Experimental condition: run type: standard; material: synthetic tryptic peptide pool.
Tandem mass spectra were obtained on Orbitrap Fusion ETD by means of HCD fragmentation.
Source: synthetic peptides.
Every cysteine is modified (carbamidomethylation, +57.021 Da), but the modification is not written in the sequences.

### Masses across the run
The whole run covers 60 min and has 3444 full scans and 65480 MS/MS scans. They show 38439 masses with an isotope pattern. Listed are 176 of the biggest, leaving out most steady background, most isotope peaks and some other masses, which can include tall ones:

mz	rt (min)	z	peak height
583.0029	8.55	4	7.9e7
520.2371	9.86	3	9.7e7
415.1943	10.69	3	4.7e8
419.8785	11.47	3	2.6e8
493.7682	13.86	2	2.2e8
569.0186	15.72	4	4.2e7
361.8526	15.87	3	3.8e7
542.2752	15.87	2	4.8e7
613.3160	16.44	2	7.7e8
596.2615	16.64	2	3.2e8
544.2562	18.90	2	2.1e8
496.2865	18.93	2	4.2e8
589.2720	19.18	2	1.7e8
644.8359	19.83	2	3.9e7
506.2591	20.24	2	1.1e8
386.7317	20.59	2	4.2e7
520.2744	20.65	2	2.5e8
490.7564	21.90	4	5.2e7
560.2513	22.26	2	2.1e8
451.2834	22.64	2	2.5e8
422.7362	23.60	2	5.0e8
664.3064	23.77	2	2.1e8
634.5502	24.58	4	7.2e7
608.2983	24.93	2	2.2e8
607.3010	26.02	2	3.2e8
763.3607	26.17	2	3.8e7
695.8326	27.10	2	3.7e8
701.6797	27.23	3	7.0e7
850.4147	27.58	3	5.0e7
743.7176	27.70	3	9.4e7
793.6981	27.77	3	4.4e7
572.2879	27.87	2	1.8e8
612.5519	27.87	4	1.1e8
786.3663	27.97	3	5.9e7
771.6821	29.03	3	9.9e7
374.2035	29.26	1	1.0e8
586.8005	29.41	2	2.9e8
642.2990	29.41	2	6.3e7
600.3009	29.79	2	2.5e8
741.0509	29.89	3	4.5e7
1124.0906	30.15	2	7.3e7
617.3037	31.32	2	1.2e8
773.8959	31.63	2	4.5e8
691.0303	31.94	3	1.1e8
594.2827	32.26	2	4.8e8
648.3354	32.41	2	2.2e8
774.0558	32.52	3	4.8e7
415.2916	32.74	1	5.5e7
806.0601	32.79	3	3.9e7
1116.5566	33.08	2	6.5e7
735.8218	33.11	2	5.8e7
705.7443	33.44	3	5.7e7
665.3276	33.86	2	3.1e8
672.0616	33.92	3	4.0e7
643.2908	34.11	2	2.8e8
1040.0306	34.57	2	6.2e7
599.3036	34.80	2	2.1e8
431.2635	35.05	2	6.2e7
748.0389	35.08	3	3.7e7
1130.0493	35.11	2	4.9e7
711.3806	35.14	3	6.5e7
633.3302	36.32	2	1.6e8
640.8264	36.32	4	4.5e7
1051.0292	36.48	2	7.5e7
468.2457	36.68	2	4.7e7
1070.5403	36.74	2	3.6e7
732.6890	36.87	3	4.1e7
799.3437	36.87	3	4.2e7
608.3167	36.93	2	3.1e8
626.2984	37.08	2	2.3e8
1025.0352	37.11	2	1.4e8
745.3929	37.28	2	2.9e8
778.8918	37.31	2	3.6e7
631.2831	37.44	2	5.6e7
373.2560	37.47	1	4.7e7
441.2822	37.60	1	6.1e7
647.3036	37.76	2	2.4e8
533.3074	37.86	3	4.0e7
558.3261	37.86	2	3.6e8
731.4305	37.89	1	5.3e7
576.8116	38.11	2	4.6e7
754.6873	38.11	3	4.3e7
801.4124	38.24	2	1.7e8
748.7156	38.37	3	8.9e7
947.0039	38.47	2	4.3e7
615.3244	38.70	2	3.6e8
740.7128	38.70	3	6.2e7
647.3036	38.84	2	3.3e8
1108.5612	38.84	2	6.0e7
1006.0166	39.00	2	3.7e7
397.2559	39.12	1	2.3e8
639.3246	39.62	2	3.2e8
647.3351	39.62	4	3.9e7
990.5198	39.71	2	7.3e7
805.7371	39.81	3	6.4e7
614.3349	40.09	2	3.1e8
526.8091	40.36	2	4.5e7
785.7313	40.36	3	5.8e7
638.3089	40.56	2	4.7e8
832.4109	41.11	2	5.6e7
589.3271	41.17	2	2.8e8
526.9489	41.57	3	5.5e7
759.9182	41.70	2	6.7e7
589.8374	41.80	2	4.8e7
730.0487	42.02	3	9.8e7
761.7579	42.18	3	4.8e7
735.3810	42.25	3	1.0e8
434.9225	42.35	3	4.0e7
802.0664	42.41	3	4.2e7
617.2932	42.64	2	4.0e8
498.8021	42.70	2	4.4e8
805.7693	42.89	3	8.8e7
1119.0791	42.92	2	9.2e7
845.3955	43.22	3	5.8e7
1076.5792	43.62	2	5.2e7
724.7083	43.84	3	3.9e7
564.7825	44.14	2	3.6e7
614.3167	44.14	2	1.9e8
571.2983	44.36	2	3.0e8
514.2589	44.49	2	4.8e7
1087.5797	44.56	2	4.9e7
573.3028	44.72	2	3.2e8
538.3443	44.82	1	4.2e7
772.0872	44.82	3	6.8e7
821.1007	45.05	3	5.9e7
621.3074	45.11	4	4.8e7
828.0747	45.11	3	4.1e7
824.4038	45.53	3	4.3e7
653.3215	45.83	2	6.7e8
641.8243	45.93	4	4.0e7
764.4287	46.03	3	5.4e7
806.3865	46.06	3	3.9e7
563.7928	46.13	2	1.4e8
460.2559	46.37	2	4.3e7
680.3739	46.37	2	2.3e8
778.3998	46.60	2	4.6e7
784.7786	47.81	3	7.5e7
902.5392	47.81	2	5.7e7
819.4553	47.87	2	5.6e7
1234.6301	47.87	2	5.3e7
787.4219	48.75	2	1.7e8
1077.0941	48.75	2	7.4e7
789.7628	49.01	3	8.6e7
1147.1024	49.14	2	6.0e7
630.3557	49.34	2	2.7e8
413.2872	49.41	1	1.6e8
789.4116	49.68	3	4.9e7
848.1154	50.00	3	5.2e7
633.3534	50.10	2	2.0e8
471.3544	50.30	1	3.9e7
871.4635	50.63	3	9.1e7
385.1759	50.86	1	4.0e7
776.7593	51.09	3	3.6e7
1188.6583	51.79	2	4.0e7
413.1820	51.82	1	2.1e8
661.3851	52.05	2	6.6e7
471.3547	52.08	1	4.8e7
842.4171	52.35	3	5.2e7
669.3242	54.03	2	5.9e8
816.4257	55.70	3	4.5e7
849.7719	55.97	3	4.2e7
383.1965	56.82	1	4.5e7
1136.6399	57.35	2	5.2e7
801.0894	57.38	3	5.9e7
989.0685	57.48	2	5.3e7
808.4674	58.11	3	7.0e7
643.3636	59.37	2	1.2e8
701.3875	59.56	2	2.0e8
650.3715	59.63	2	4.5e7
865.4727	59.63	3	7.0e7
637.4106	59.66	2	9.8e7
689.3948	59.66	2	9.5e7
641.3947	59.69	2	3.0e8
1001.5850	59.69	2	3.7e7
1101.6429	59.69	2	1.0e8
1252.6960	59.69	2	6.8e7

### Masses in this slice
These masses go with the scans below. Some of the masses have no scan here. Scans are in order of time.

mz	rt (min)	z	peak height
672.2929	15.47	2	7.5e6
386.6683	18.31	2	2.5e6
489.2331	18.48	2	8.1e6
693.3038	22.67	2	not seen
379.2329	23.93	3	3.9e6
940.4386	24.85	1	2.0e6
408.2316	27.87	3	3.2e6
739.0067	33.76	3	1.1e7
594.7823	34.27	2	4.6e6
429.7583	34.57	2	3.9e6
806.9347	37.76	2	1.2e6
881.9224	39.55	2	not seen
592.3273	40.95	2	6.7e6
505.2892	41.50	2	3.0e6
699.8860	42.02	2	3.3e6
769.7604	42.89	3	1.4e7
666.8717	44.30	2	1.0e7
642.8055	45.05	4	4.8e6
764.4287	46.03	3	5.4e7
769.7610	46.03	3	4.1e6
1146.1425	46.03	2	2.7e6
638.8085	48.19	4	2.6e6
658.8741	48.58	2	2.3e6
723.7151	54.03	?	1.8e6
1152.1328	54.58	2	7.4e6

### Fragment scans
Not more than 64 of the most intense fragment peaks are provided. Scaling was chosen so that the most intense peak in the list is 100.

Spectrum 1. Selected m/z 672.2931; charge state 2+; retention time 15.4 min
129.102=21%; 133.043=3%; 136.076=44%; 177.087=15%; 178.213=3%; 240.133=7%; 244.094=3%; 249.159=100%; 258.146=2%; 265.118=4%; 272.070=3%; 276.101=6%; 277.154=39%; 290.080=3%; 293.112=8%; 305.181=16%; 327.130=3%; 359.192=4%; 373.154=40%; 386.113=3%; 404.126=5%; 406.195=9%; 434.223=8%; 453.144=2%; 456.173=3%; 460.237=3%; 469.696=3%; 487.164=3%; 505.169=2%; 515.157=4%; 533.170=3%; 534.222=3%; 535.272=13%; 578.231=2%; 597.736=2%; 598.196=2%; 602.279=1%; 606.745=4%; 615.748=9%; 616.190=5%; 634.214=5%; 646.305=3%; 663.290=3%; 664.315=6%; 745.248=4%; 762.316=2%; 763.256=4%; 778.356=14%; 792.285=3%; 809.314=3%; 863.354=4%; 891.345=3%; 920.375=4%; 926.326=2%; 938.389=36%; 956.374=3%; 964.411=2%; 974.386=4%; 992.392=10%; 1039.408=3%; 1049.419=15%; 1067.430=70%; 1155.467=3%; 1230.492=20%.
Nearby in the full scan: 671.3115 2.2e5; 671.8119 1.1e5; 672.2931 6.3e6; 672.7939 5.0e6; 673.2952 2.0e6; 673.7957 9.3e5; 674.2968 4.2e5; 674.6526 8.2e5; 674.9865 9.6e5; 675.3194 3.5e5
Top hit: LYECNETEKTG
Estimated probability: 0.99
Could also be: none
Explained peaks:
y2	177.087
y3	305.181
y4	434.223
y5	535.272
y6	664.315
y7	778.356
y8	938.389
y8 2+	469.696
y9	1067.430
y9 2+	534.222
y10	1230.492
y10 2+	615.748
b2	277.154
b3	406.195
b6	809.314
b8	1039.408
y6-H2O	646.305
y8-H2O	920.375
y9-H2O	1049.419
y10-H2O 2+	606.745
b6-NH3	792.285
a2	249.159
precursor-H2O 2+	663.290
int EK-H2O	240.133
int NE	244.094
int EK	258.146
int YE-CO	265.118
int EC-H2O	272.070
int EC	290.080
int YE	293.112
int TEK	359.192
int ECN-H2O	386.113
int ECN	404.126
int YEC	453.144
int TEKT	460.237
int CNET	505.169
int ECNE	533.170
C(cam) immonium	133.043
Y immonium	136.076

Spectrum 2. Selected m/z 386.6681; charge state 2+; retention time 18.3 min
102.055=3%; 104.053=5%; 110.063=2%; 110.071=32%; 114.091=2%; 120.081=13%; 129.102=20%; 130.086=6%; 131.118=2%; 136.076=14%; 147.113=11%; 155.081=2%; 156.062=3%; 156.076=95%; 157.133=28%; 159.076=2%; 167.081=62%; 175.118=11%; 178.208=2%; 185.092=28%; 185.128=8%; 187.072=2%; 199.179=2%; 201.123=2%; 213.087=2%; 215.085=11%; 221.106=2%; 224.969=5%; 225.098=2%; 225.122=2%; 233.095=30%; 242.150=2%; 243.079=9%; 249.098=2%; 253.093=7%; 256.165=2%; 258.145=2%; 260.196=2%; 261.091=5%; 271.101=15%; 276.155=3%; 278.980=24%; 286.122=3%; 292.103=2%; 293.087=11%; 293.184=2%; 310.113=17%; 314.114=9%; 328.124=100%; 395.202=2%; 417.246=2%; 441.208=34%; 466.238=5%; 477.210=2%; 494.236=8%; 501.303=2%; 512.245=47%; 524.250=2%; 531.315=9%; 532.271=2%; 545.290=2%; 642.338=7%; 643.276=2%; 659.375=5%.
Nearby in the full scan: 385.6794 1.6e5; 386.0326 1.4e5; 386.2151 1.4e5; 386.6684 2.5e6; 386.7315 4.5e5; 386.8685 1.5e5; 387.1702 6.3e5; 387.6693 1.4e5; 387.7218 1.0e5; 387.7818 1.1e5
Top hit: EMAIGDH
Estimated probability: 0.99
Could also be: none
Explained peaks:
y1	156.076
y2	271.101
y3	328.124
y4	441.208
y4 2+	221.106
y5	512.245
y6	643.276
b2	261.091
y2-H2O	253.093
y3-H2O	310.113
y5-H2O	494.236
b2-H2O	243.079
b3-H2O	314.114
a1	102.055
a2	233.095
int AI-CO	157.133
int AI	185.128
int AIG	242.150
M immonium	104.053
H immonium	110.071

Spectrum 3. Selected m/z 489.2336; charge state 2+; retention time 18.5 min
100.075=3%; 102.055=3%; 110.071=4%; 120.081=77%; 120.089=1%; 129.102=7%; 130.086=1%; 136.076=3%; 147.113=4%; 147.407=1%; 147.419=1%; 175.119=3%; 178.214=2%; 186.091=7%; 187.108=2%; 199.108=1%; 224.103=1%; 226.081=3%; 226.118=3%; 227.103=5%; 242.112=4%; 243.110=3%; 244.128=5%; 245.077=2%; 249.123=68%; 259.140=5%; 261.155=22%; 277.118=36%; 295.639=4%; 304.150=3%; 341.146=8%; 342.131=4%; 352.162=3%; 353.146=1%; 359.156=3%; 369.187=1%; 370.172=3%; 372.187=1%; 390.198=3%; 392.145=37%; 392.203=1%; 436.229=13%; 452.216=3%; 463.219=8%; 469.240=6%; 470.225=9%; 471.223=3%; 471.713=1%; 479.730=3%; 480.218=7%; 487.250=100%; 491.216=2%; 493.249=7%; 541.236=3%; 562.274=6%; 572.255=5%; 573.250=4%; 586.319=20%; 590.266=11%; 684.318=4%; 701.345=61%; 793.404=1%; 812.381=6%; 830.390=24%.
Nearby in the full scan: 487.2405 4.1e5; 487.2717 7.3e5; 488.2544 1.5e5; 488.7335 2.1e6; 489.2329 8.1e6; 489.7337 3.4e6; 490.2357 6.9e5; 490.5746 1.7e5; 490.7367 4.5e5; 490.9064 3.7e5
Top hit: FEDVPENK
Estimated probability: 0.99
Could also be: none
Explained peaks:
y1	147.113
y2	261.155
y3	390.198
y4	487.250
y4 2+	244.128
y5	586.319
y6	701.345
y7	830.390
b2	277.118
b3	392.145
b4	491.216
y1-H2O	129.102
y1-NH3	130.086
y3-H2O	372.187
y4-H2O	469.240
y4-NH3	470.225
y6-NH3	684.318
y7-H2O	812.381
a2	249.123
a4	463.219
int PE-CO	199.108
int PE	227.103
int ED	245.077
int PEN	341.146
E immonium	102.055
F immonium	120.081
y4-NH3 iso1	471.223

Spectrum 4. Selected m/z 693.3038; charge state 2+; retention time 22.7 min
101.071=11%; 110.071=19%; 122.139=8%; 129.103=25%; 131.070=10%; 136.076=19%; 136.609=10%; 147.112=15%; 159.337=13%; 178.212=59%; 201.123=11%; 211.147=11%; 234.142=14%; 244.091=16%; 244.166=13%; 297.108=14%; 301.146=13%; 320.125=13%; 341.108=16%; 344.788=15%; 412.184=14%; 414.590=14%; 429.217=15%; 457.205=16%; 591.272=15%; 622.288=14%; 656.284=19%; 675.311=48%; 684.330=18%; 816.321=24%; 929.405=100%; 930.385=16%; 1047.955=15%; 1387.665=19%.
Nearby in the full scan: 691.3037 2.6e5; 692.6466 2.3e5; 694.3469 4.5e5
Top hit: AGDNVICGSYDSK
Estimated probability: 0.99
Could also be: none
Explained peaks:
y1	147.112
y2	234.142
y6	656.284
y7	816.321
y8	929.405
b3	244.091
b5	457.205
y1-H2O	129.103
y6-NH3 2+	320.125
b4-NH3	341.108
a2	101.071
Y immonium	136.076

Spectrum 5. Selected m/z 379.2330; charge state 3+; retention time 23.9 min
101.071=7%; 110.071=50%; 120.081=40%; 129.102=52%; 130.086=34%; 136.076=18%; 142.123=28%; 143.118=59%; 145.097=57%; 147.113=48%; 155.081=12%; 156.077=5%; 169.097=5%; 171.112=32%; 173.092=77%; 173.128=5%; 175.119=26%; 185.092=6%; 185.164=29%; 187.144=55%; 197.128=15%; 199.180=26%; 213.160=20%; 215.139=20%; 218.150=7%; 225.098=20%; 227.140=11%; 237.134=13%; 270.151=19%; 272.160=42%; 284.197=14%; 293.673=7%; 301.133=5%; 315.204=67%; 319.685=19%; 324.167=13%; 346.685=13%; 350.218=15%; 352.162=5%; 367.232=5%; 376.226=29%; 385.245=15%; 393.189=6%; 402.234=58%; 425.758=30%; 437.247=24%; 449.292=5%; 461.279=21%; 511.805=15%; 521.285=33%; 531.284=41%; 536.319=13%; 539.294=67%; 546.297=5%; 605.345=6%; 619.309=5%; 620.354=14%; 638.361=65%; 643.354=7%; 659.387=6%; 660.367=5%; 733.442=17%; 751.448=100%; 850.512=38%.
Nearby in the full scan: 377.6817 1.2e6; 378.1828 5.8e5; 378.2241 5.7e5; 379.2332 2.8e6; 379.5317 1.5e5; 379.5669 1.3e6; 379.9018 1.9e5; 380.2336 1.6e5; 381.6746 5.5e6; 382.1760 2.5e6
Top hit: ITAVLVHSPAK
Estimated probability: 0.99
Could also be: none
Explained peaks:
y1	147.113
y2	218.150
y3	315.204
y4	402.234
y5	539.294
y5 2+	270.151
y6	638.361
y6 2+	319.685
y7	751.448
y7 2+	376.226
y8	850.512
y8 2+	425.758
y9 2+	461.279
y10 2+	511.805
b2	215.139
b4	385.245
y1-H2O	129.102
y1-NH3	130.086
y5-H2O	521.285
y6-H2O	620.354
y7-H2O	733.442
b2-H2O	197.128
b4-H2O	367.232
a2	187.144
int AV-CO	143.118
int TA-CO	145.097
int TA-H2O	155.081
int PA	169.097
int AV	171.112
int TA	173.092
int SP	185.092
int VL-CO	185.164
int VL	213.160
int HS	225.098
int VH	237.134
int TAV	272.160
int AVL	284.197
int VHS	324.167
int LVH	350.218
int HSPA	393.189
int LVHS	437.247
int VLVH	449.292
H immonium	110.071

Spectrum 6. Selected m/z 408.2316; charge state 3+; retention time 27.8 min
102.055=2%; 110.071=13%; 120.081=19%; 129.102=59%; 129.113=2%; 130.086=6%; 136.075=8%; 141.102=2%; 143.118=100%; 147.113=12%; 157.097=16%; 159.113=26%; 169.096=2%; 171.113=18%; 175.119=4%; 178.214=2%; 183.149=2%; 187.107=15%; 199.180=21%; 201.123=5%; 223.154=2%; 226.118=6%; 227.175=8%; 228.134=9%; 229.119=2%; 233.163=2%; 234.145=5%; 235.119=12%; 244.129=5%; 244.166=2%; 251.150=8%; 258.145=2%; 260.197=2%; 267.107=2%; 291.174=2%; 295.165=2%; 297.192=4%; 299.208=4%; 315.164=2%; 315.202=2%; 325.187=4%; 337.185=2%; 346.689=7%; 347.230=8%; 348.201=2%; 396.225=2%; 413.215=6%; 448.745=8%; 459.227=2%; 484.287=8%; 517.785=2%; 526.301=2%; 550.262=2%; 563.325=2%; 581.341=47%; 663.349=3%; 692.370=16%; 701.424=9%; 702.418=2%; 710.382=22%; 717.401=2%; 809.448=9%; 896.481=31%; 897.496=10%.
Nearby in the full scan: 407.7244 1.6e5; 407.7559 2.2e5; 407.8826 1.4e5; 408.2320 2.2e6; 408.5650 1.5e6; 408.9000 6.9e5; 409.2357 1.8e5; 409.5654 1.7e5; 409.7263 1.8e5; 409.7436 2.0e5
Top hit: GIGVSVEPHLSK
Estimated probability: 0.99
Could also be: none
Explained peaks:
y1	147.113
y2	234.145
y3	347.230
y4	484.287
y5	581.341
y5 2+	291.174
y6	710.382
y7	809.448
y8	896.481
y8 2+	448.745
b2	171.113
b3	228.134
y1-H2O	129.102
y1-NH3	130.086
y5-H2O	563.325
y6-H2O	692.370
y6-H2O 2+	346.689
y10-H2O 2+	517.785
b5-H2O	396.225
a2	143.118
int GV	157.097
int VS-CO	159.113
int VS-H2O	169.096
int VS	187.107
int LS	201.123
int HL-CO	223.154
int GVS-H2O	226.118
int VE	229.119
int PH	235.119
int GVS	244.129
int HL	251.150
int PHL	348.201
E immonium	102.055
H immonium	110.071
y8 iso1	897.496

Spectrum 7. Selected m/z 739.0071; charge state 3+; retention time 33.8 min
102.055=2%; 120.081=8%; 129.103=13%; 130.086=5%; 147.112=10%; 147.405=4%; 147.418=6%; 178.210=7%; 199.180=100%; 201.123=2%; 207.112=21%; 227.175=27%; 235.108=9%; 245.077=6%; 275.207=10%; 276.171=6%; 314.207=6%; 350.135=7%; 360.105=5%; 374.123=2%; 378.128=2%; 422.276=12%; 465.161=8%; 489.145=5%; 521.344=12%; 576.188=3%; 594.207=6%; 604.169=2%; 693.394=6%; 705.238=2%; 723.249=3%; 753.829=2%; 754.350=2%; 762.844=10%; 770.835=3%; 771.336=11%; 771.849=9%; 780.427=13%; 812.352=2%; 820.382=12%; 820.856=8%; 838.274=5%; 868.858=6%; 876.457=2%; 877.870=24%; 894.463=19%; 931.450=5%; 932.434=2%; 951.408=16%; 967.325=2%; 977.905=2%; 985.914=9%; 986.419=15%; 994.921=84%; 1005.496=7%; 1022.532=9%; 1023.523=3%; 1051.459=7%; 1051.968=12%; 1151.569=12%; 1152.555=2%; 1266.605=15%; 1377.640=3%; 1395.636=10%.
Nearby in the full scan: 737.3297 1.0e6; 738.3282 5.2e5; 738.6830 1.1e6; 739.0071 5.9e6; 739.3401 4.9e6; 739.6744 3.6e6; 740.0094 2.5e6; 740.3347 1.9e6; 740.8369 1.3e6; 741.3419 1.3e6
Top hit: IISFDDEEDEQNSGDVFKK
Estimated probability: 0.99
Could also be: none
Explained peaks:
y1	147.112
y2	275.207
y3	422.276
y4	521.344
y6	693.394
y7	780.427
y8	894.463
y9	1022.532
y10	1151.569
y11	1266.605
y12	1395.636
y13 2+	762.844
y15 2+	877.870
y16 2+	951.408
y17 2+	994.921
y18 2+	1051.459
b2	227.175
b3	314.207
y1-H2O	129.103
y1-NH3	130.086
y8-H2O	876.457
y9-NH3	1005.496
y12-H2O	1377.640
y13-H2O 2+	753.829
y15-H2O 2+	868.858
y17-H2O 2+	985.914
y17-NH3 2+	986.419
a2	199.180
int IS	201.123
int SF-CO	207.112
int SF	235.108
int DE	245.077
int FK	276.171
int SFD	350.135
int DDE	360.105
int DEE	374.123
int FDD	378.128
int SFDD	465.161
int DDEE	489.145
E immonium	102.055
F immonium	120.081
y9 iso1	1023.523
y18 2+ iso1	1051.968
y10 iso1	1152.555

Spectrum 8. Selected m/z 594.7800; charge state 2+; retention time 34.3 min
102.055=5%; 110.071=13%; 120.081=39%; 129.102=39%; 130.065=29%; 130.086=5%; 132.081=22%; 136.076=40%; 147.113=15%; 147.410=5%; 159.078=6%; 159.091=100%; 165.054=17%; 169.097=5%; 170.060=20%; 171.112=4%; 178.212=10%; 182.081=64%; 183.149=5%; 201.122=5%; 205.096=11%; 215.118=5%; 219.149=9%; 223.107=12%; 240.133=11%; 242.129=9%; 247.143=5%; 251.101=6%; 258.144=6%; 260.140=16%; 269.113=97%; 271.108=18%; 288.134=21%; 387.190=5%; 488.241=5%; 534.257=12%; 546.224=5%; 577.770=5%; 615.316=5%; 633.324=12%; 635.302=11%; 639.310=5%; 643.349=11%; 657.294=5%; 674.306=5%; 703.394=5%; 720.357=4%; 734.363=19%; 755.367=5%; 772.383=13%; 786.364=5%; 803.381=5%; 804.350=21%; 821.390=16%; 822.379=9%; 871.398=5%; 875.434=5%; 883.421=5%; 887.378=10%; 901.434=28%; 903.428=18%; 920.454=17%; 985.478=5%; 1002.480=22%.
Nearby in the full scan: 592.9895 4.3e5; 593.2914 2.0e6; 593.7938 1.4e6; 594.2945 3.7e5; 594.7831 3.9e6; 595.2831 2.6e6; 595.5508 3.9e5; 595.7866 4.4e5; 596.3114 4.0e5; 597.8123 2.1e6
Top hit: WTEEKFVSY
Estimated probability: 0.99
Could also be: none
Explained peaks:
y1	182.081
y2	269.113
y5	643.349
y6	772.383
y7	901.434
y8	1002.480
b2	288.134
b4	546.224
b5	674.306
b6	821.390
b7	920.454
y2-H2O	251.101
y6-NH3	755.367
y7-H2O	883.421
b5-NH3	657.294
b6-H2O	803.381
b6-NH3	804.350
b7-NH3	903.428
a2	260.140
int FV-CO	219.149
int EK-H2O	240.133
int FV	247.143
int EK	258.144
int EEK	387.190
int TEEK	488.241
int EEKF	534.257
E immonium	102.055
F immonium	120.081
Y immonium	136.076
W immonium	159.091

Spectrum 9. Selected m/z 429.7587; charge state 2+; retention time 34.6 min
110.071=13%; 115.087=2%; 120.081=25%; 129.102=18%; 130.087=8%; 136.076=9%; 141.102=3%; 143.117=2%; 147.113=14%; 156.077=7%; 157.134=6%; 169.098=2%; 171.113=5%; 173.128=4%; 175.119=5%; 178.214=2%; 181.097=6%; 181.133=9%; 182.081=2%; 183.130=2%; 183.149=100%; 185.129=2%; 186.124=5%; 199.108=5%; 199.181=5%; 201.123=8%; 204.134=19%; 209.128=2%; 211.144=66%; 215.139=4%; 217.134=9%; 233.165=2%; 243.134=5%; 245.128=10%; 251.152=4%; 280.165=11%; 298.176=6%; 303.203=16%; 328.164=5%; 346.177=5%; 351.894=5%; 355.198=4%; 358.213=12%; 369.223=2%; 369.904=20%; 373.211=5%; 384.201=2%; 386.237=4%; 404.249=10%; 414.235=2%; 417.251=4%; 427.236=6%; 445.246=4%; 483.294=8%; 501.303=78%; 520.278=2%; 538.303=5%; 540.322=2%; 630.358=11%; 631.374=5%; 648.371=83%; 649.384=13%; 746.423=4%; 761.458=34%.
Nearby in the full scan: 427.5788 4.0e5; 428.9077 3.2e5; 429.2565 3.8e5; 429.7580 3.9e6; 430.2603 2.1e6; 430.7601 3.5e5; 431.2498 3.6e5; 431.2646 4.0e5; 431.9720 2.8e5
Top hit: PLFPTVGK
Estimated probability: 0.99
Could also be: none
Explained peaks:
y1	147.113
y2	204.134
y3	303.203
y4	404.249
y5	501.303
y5 2+	251.152
y6	648.371
y7	761.458
b2	211.144
b3	358.213
y1-H2O	129.102
y1-NH3	130.087
y2-H2O	186.124
y4-H2O	386.237
y5-H2O	483.294
y6-H2O	630.358
b5-H2O	538.303
a2	183.149
int PT-CO	171.113
int TV-CO	173.128
int PT-H2O	181.097
int PT	199.108
int TV	201.123
int FP-CO	217.134
int FP	245.128
int PTV-H2O	280.165
int PTV	298.176
int FPT-H2O	328.164
int FPT	346.177
int PTVG	355.198
int FPTV	445.246
F immonium	120.081
y6 iso1	649.384

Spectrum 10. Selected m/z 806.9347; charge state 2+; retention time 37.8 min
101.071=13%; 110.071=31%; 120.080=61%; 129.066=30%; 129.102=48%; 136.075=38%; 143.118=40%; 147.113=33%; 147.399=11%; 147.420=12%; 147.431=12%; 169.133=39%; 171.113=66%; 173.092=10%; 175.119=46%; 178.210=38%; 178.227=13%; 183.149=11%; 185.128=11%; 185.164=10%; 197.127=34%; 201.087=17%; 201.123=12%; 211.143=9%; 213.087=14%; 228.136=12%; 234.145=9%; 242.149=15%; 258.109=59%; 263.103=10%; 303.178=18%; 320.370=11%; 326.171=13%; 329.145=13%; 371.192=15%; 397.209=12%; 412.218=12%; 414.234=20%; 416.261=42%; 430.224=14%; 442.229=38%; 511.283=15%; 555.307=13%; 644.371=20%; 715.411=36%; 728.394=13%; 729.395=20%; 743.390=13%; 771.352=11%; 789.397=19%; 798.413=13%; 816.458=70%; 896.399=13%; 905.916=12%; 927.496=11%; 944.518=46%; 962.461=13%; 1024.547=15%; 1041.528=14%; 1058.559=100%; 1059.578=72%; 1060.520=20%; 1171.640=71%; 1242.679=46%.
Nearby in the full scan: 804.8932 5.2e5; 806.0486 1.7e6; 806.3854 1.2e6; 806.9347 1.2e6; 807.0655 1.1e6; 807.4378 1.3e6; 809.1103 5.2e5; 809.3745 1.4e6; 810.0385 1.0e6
Top hit: GAELALNQTAEVLQR
Estimated probability: 0.99
Could also be: none
Explained peaks:
y1	175.119
y2	303.178
y3	416.261
y5	644.371
y6	715.411
y7	816.458
y8	944.518
y9	1058.559
y10	1171.640
y11	1242.679
b2	129.066
b3	258.109
b4	371.192
b5	442.229
y8-NH3	927.496
y9-NH3	1041.528
a2	101.071
a5	414.234
int TA	173.092
int LA	185.128
int AE	201.087
int LN	228.136
int LQ	242.149
y9 iso1	1059.578

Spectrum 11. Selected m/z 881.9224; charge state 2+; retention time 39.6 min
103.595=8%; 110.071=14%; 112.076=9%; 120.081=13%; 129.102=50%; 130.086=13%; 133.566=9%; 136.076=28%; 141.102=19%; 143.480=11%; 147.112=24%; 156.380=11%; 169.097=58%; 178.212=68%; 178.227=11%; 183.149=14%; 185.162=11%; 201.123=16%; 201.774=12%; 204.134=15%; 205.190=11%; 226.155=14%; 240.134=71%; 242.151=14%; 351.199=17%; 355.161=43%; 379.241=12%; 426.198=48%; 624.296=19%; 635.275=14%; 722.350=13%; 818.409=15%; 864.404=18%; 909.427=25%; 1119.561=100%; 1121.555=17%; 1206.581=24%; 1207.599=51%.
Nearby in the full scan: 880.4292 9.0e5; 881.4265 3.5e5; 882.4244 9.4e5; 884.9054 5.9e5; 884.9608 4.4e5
Top hit: none found

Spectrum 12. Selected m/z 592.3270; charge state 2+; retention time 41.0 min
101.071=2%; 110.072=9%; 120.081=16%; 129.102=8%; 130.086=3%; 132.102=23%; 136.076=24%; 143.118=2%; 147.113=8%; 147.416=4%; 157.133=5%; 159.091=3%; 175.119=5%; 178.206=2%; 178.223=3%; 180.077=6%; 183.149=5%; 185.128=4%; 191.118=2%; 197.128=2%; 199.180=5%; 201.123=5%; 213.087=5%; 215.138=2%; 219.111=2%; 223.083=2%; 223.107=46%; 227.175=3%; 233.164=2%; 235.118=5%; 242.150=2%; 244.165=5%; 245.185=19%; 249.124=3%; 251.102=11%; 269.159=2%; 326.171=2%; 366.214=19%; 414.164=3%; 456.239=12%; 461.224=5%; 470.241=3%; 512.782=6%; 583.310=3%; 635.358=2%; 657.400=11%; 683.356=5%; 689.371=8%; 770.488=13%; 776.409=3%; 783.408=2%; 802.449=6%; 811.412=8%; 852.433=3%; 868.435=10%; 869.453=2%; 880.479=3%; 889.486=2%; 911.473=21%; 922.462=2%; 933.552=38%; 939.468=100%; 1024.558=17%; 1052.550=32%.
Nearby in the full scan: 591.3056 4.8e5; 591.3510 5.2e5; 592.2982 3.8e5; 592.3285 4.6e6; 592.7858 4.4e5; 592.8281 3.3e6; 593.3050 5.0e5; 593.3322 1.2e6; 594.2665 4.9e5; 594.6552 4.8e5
Top hit: SYYLRGAGALL
Estimated probability: 0.99
Could also be: none
Explained peaks:
y1	132.102
y2	245.185
y7	657.400
y8	770.488
y9	933.552
b2	251.102
b3	414.164
b5	683.356
b7	811.412
b8	868.435
b9	939.468
b9 2+	470.241
b10	1052.550
y2-H2O	227.175
a2	223.107
a7	783.408
a9	911.473
a10	1024.558
int AL-CO	157.133
int AL	185.128
int GAL	242.150
Y immonium	136.076
b8 iso1	869.453

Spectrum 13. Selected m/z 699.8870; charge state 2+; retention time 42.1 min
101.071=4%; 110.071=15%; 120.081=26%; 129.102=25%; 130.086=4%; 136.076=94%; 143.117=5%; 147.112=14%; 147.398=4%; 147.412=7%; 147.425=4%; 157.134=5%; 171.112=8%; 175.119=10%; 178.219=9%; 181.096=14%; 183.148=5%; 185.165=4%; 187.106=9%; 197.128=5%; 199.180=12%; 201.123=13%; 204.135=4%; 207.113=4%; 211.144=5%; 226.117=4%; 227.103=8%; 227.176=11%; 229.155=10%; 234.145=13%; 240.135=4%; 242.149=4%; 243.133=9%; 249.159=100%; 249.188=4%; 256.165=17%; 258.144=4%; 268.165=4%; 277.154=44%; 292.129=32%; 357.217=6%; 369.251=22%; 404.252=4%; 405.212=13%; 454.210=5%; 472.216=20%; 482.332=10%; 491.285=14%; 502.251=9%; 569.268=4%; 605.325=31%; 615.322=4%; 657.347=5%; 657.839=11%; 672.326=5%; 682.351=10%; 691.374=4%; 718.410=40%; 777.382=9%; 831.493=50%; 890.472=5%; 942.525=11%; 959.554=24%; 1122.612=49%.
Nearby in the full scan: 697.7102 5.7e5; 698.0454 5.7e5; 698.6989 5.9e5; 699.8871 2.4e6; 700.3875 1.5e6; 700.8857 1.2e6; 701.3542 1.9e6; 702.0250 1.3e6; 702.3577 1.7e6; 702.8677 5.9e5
Top hit: YIYQLLNSGLSK
Estimated probability: 0.99
Could also be: none
Explained peaks:
y1	147.112
y2	234.145
y4	404.252
y5	491.285
y6	605.325
y7	718.410
y8	831.493
y9	959.554
y10	1122.612
b2	277.154
y1-H2O	129.102
y1-NH3	130.086
y9-NH3	942.525
b7-H2O	890.472
a2	249.159
precursor-NH3 2+	691.374
int GL-CO	143.117
int GL	171.112
int LL-CO	199.180
int LS	201.123
int LL	227.176
int SGL-H2O	240.135
int QL	242.149
int SGL	258.144
int YQ	292.129
int IYQ	405.212
Q immonium	101.071
Y immonium	136.076

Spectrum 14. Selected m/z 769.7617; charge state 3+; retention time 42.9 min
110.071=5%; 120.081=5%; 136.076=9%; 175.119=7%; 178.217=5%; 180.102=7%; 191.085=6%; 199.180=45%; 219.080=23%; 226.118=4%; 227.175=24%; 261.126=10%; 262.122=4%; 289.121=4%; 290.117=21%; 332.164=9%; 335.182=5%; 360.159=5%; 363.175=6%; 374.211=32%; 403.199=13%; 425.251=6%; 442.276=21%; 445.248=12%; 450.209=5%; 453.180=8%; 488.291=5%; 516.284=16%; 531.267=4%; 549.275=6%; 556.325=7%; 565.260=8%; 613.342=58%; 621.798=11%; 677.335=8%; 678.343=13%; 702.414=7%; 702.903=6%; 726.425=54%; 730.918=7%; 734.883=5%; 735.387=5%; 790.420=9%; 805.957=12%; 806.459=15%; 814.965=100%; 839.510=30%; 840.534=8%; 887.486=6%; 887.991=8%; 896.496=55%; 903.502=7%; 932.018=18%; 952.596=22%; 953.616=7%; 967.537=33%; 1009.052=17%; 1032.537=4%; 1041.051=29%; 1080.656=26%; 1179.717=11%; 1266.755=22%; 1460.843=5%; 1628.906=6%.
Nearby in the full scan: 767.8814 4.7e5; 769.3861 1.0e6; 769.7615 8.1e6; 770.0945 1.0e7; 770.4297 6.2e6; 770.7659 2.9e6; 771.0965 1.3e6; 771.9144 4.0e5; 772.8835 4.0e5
Top hit: IIM[Oxidation]AAYPAGHSVQLILGNPGLR
Estimated probability: 0.99
Could also be: none
Explained peaks:
y1	175.119
y4	442.276
y5	556.325
y6	613.342
y7	726.425
y8	839.510
y9	952.596
y10	1080.656
y11	1179.717
y12	1266.755
y13 2+	702.414
y14	1460.843
y14 2+	730.918
y16 2+	814.965
y17 2+	896.496
y18 2+	932.018
y19 2+	967.537
y20 2+	1041.051
b2	227.175
b3	374.211
b4	445.248
b5	516.284
b13 2+	678.343
b14 2+	734.883
y4-NH3	425.251
y16-H2O 2+	805.957
y16-NH3 2+	806.459
y17-H2O 2+	887.486
y17-NH3 2+	887.991
y20-CH4SO 2+	1009.052
y20-NH3 2+	1032.537
a2	199.180
a5	488.291
int M[Oxidation]A-CO	191.085
int M[Oxidation]A	219.080
int PAG	226.118
int IM[Oxidation]	261.126
int M[Oxidation]AA	290.117
int IM[Oxidation]A	332.164
int PAGH	363.175
int IM[Oxidation]AA	403.199
int PAGHS	450.209
int M[Oxidation]AAY	453.180
int PAGHSV	549.275
H immonium	110.071
Y immonium	136.076
b14 2+ iso1	735.387

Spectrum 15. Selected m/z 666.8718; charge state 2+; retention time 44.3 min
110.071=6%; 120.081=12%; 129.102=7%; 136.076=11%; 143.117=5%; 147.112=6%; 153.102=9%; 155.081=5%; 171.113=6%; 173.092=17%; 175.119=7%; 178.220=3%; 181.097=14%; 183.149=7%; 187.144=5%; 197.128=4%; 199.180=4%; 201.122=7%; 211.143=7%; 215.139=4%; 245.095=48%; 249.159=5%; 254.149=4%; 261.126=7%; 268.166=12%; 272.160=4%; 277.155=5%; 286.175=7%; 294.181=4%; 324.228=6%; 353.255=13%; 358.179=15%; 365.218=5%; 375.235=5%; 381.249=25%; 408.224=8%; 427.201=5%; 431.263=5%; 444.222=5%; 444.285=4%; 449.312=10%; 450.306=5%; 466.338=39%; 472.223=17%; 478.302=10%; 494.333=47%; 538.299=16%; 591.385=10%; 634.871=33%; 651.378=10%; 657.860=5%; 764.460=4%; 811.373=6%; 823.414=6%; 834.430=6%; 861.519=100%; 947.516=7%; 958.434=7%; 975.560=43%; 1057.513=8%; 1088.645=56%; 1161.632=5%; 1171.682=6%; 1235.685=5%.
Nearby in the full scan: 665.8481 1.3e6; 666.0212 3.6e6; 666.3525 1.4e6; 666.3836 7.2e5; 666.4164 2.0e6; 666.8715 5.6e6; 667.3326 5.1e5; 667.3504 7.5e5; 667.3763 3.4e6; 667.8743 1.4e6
Top hit: PM[Oxidation]LNPLIYSLR
Estimated probability: 0.60
Could also be: PM[Oxidation]LNPIIYSLR (0.25); PM[Oxidation]LNPILYSLR (0.15)
Explained peaks, assuming the first:
y1	175.119
y3	375.235
y4	538.299
y5	651.378
y6	764.460
y7	861.519
y7 2+	431.263
y8	975.560
y9	1088.645
y10	1235.685
b2	245.095
b3	358.179
b4	472.223
y10-CH4SO	1171.682
b2-CH4SO	181.097
b3-CH4SO	294.181
b4-CH4SO	408.224
a4	444.222
precursor-CH4SO 2+	634.871
precursor-H2O 2+	657.860
int PL-CO	183.149
int SL	201.122
int PL	211.143
int IY-CO	249.159
int M[Oxidation]L	261.126
int IY	277.155
int PLI	324.228
Y immonium	136.076

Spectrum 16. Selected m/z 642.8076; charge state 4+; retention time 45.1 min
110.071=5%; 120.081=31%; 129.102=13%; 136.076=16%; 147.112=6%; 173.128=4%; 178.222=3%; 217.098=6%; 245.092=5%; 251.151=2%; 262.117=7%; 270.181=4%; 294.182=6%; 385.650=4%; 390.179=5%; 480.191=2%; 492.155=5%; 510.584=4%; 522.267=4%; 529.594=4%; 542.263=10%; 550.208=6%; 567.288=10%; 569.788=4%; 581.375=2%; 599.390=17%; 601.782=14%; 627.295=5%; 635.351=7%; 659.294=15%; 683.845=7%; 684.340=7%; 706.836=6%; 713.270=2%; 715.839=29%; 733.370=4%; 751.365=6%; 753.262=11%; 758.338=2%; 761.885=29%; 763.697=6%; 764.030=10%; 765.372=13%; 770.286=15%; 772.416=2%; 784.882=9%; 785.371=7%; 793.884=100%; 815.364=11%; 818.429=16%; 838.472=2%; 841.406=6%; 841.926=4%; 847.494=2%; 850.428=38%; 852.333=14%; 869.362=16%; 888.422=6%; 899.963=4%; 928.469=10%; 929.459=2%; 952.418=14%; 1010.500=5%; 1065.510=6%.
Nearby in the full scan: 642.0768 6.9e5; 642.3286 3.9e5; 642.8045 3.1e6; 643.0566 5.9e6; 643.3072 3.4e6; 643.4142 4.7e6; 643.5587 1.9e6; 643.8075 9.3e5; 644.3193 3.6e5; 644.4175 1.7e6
Top hit: FNQCYGVLGVLDHLHGTDTM[Oxidation]FK
Estimated probability: 0.99
Could also be: none
Explained peaks:
y1	147.112
y2	294.182
y4	542.263
y6	758.338
y7	815.364
y8	952.418
y9	1065.510
y10 2+	601.782
y11 2+	659.294
y12 2+	715.839
y13 2+	765.372
y13 3+	510.584
y14 2+	793.884
y14 3+	529.594
y15 2+	850.428
y15 3+	567.288
y16 2+	899.963
y17 2+	928.469
b2	262.117
b3	390.179
b4	550.208
b5	713.270
b6	770.286
b7	869.362
y1-H2O	129.102
y7-CH4SO	751.365
y8-CH4SO	888.422
y10-CH4SO 2+	569.788
y11-CH4SO 2+	627.295
y12-CH4SO 2+	683.845
y12-H2O 2+	706.836
y13-CH4SO 2+	733.370
y14-CH4SO 2+	761.885
y14-H2O 2+	784.882
y14-NH3 2+	785.371
y15-CH4SO 2+	818.429
y15-NH3 2+	841.926
b2-NH3	245.092
b6-NH3	753.262
b7-NH3	852.333
int HL	251.151
int GVL	270.181
int CYGV	480.191
H immonium	110.071
F immonium	120.081
Y immonium	136.076
y12-CH4SO 2+ iso1	684.340

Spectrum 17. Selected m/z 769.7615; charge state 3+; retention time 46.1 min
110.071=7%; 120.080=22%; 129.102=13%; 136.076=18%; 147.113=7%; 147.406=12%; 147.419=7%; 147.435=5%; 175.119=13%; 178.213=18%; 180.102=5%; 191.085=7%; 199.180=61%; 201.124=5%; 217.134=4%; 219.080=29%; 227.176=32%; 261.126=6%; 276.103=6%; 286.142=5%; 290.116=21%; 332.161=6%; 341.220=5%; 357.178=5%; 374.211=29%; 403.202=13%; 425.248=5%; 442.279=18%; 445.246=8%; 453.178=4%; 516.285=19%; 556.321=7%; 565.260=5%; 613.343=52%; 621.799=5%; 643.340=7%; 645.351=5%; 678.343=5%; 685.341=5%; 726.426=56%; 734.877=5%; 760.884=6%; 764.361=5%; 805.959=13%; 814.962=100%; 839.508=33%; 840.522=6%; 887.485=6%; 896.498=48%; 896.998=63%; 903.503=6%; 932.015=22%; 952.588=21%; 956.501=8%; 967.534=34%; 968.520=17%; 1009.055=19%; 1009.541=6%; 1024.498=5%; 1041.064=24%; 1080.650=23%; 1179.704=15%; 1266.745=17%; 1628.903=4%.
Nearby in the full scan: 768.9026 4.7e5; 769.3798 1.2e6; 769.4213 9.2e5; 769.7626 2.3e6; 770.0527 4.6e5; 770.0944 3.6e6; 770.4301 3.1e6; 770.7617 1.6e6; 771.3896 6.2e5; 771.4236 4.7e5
The same precursor as scan 14, but 3 min later. The peaks in common include that scan's y10, y11, y12, y16 2+, y17 2+, y18 2+, y19 2+ and y20 2+.
Top hit: IIM[Oxidation]AAYPAGHSVQLILGNPGLR
Estimated probability: 0.99
Could also be: none
Explained peaks:
y1	175.119
y4	442.279
y5	556.321
y6	613.343
y7	726.426
y8	839.508
y9	952.588
y10	1080.650
y11	1179.704
y12	1266.745
y16	1628.903
y16 2+	814.962
y17 2+	896.498
y18 2+	932.015
y19 2+	967.534
y19 3+	645.351
y20 2+	1041.064
b2	227.176
b3	374.211
b4	445.246
b5	516.285
b13 2+	678.343
b14 2+	734.877
y4-NH3	425.248
y16-H2O 2+	805.959
y17-H2O 2+	887.485
y20-CH4SO 2+	1009.055
a2	199.180
int M[Oxidation]A-CO	191.085
int M[Oxidation]A	219.080
int IM[Oxidation]	261.126
int M[Oxidation]AA	290.116
int IM[Oxidation]A	332.161
int VQL	341.220
int IM[Oxidation]AA	403.202
int M[Oxidation]AAY	453.178
H immonium	110.071
Y immonium	136.076
y8 iso1	840.522
y17 2+ iso1	896.998
y20-CH4SO 2+ iso1	1009.541

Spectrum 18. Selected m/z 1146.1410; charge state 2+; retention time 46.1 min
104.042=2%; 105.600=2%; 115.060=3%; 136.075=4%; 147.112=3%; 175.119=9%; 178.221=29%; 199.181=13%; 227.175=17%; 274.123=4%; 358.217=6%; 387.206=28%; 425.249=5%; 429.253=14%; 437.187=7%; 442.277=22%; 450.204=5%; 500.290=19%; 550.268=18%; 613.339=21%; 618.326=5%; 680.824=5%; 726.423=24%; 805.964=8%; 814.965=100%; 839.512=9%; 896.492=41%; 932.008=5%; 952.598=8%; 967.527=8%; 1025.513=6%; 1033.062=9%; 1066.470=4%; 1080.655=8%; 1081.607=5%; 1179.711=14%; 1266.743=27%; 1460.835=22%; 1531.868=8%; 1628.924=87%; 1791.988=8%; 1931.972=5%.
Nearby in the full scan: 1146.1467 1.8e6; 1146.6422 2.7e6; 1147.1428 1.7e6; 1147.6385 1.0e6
Against scan 17, the neutral mass is about 16.00 Da lighter. The peaks in common include scan 17's y10, y11, y12, y16, y16 2+, y17 2+, y18 2+ and y19 2+. Shifted by that mass, divided by the ion's charge: scan 17's b3 to 358.217, b4 to 429.253, b5 to 500.290, y20 2+ to 1033.062.
Top hit: IIMAAYPAGHSVQLILGNPGLR
Estimated probability: 0.99
Could also be: none
Explained peaks:
y1	175.119
y4	442.277
y6	613.339
y7	726.423
y8	839.512
y9	952.598
y10	1080.655
y11	1179.711
y12	1266.743
y14	1460.835
y15	1531.868
y16	1628.924
y16 2+	814.965
y17	1791.988
y17 2+	896.492
y18 2+	932.008
y19 2+	967.527
y20 2+	1033.062
b2	227.175
b3	358.217
b4	429.253
b5	500.290
b10	1025.513
y4-NH3	425.249
y16-H2O 2+	805.964
a2	199.181
int MAA	274.123
int IMAA	387.206
int MAAY	437.187
int PAGHS	450.204
Y immonium	136.075

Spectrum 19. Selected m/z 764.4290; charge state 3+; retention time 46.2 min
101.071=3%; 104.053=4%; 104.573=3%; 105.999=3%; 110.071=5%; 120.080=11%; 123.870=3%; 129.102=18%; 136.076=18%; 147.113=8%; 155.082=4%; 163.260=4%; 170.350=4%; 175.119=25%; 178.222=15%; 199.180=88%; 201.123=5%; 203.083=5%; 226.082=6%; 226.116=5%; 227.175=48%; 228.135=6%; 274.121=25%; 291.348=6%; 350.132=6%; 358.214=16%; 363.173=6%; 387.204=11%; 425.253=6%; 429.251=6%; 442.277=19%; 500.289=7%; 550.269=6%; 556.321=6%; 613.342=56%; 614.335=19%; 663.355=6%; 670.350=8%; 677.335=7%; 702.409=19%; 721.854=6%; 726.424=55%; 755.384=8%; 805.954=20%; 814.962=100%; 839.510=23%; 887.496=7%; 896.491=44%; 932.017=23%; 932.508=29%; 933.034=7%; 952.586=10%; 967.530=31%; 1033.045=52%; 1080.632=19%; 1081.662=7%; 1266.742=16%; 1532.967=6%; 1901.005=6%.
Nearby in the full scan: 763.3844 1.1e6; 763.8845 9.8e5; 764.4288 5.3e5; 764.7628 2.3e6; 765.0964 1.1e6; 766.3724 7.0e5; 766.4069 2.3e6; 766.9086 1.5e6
Same neutral mass as scan 18, in a different charge state and at about the same time. The peaks in common include that scan's y8, y9, y12, y16 2+, y17 2+, y18 2+, y19 2+ and y20 2+.
Top hit: IIMAAYPAGHSVQLILGNPGLR
Estimated probability: 0.99
Could also be: none
Explained peaks:
y1	175.119
y4	442.277
y5	556.321
y6	613.342
y7	726.424
y8	839.510
y9	952.586
y12	1266.742
y13 2+	702.409
y16 2+	814.962
y17 2+	896.491
y18 2+	932.017
y19 2+	967.530
y20 2+	1033.045
b2	227.175
b3	358.214
b4	429.251
b5	500.289
b6	663.355
b13 2+	670.350
y4-NH3	425.253
y16-H2O 2+	805.954
y17-H2O 2+	887.496
a2	199.180
int PG	155.082
int MA	203.083
int PAG	226.116
int VQ	228.135
int MAA	274.121
int PAGH	363.173
int IMAA	387.204
Q immonium	101.071
M immonium	104.053
H immonium	110.071
Y immonium	136.076
y6 iso1	614.335
y18 2+ iso1	932.508

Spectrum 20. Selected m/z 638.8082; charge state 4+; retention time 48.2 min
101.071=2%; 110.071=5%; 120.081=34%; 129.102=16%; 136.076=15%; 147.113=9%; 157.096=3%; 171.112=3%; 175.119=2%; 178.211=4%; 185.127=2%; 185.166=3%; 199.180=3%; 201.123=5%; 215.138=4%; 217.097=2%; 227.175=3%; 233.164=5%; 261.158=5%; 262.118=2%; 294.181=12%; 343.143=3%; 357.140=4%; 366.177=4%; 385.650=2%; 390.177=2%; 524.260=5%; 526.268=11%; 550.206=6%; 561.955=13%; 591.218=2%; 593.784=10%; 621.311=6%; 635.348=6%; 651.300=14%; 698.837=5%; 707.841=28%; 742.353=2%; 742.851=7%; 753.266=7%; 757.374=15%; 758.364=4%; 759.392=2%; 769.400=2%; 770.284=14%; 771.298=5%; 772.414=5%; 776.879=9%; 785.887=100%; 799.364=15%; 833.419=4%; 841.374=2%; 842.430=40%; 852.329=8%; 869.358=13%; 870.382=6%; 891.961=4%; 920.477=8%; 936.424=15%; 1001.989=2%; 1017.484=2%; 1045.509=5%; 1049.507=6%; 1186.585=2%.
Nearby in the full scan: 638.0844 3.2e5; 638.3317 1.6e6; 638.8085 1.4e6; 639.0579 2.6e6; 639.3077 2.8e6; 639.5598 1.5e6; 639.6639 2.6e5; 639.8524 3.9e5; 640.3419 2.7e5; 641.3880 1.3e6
Against scan 16, the neutral mass is about 16.00 Da lighter. The peaks in common include scan 16's b2, b3, b4, b6, b7, y1 and y2. Shifted by that mass, divided by the ion's charge: scan 16's y4 to 526.268, y7 to 799.364, y8 to 936.424, y9 to 1049.507, y10 2+ to 593.784.
Top hit: FNQCYGVLGVLDHLHGTDTMFK
Estimated probability: 0.99
Could also be: none
Explained peaks:
y1	147.113
y2	294.181
y4	526.268
y7	799.364
y8	936.424
y9	1049.507
y10 2+	593.784
y11 2+	651.300
y12 2+	707.841
y13 2+	757.374
y14 2+	785.887
y14 3+	524.260
y15 2+	842.430
y15 3+	561.955
y16 2+	891.961
y17 2+	920.477
b2	262.118
b3	390.177
b4	550.206
b6	770.284
b7	869.358
y1-H2O	129.102
y12-H2O 2+	698.837
y14-H2O 2+	776.879
y15-H2O 2+	833.419
b6-NH3	753.266
b7-NH3	852.329
a7	841.374
int GV	157.096
int LG	171.112
int LDH	366.177
Q immonium	101.071
H immonium	110.071
F immonium	120.081
Y immonium	136.076
b6 iso1	771.298

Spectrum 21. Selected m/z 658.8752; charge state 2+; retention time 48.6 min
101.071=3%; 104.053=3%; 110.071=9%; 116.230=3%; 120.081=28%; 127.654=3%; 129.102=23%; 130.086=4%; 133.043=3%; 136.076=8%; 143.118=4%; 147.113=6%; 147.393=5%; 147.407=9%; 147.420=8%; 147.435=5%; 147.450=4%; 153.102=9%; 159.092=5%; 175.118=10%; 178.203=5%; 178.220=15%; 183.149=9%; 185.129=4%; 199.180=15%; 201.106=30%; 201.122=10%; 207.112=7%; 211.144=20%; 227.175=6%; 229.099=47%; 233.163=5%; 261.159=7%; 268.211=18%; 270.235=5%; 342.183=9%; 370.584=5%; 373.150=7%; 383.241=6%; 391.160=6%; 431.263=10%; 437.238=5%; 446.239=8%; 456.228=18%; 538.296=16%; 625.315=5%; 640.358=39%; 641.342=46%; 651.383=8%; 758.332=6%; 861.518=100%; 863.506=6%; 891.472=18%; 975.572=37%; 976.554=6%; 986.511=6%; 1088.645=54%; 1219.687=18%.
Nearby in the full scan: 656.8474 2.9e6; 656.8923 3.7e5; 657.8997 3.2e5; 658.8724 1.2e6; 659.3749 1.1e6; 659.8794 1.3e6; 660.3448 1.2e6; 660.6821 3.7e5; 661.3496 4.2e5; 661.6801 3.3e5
Top hit: PMLNPLIYSLR
Estimated probability: 0.60
Could also be: PMLNPIIYSLR (0.25); PMLNPILYSLR (0.15)
Explained peaks, assuming the first:
y1	175.118
y4	538.296
y5	651.383
y7	861.518
y7 2+	431.263
y9	1088.645
y10	1219.687
b2	229.099
b3	342.183
b4	456.228
a2	201.106
int PL-CO	183.149
int LI-CO	199.180
int SL	201.122
int PL	211.144
int LI	227.175
M immonium	104.053
Y immonium	136.076

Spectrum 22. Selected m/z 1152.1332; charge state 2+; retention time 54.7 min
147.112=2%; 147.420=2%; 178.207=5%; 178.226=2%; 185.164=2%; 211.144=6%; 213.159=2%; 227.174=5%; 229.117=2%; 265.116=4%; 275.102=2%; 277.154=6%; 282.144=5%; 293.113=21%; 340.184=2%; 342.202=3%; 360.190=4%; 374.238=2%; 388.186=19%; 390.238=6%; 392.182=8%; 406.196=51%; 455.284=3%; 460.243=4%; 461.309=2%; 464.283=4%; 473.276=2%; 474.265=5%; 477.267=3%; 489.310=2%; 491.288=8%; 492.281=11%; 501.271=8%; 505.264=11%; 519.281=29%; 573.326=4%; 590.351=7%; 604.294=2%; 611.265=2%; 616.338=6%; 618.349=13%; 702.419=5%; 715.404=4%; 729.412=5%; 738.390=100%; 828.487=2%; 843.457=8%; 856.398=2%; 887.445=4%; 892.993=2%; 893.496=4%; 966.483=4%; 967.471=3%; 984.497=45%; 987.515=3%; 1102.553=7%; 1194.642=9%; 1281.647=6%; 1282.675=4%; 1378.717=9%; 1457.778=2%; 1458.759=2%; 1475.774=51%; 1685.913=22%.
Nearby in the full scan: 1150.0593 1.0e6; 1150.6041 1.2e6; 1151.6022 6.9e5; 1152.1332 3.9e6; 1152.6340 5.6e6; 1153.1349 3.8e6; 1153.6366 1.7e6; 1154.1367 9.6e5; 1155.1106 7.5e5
Top hit: EYLLVPLPPSPLPPSVDDNLK
Estimated probability: 0.99
Could also be: none
Explained peaks:
y1	147.112
y3	374.238
y5	604.294
y8	887.445
y9	984.497
y11	1194.642
y13	1378.717
y14	1475.774
y14 2+	738.390
y16	1685.913
y16 2+	843.457
y17 2+	892.993
b2	293.113
b3	406.196
b4	519.281
b5	618.349
b6	715.404
b7	828.487
y9-H2O	966.483
y9-NH3	967.471
b2-H2O	275.102
b3-H2O	388.186
b4-H2O	501.271
a2	265.116
a4	491.288
a5	590.351
int LV-CO	185.164
int PL	211.144
int LV	213.159
int LL	227.174
int YL	277.154
int PPS	282.144
int YLL	390.238
int YLLV	489.310
int PLPPS	492.281
int PPSVDD	611.265

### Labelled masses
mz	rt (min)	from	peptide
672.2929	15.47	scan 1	LYECNETEKTG
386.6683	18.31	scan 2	EMAIGDH
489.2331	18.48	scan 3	FEDVPENK
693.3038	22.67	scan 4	AGDNVICGSYDSK
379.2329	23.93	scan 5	ITAVLVHSPAK
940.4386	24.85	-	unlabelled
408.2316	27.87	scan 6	GIGVSVEPHLSK
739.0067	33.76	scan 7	IISFDDEEDEQNSGDVFKK
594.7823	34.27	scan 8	WTEEKFVSY
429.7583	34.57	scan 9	PLFPTVGK
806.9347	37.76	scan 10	GAELALNQTAEVLQR
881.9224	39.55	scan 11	unlabelled
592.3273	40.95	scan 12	SYYLRGAGALL
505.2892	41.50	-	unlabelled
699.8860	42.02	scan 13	YIYQLLNSGLSK
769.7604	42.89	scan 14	IIM[Oxidation]AAYPAGHSVQLILGNPGLR
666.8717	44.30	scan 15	PM[Oxidation]LNPLIYSLR (I or L uncertain)
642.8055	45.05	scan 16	FNQCYGVLGVLDHLHGTDTM[Oxidation]FK
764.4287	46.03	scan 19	IIMAAYPAGHSVQLILGNPGLR
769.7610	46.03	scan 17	IIM[Oxidation]AAYPAGHSVQLILGNPGLR
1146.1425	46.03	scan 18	IIMAAYPAGHSVQLILGNPGLR
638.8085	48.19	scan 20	FNQCYGVLGVLDHLHGTDTMFK
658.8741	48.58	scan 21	PMLNPLIYSLR (I or L uncertain)
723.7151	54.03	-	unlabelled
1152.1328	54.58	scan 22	EYLLVPLPPSPLPPSVDDNLK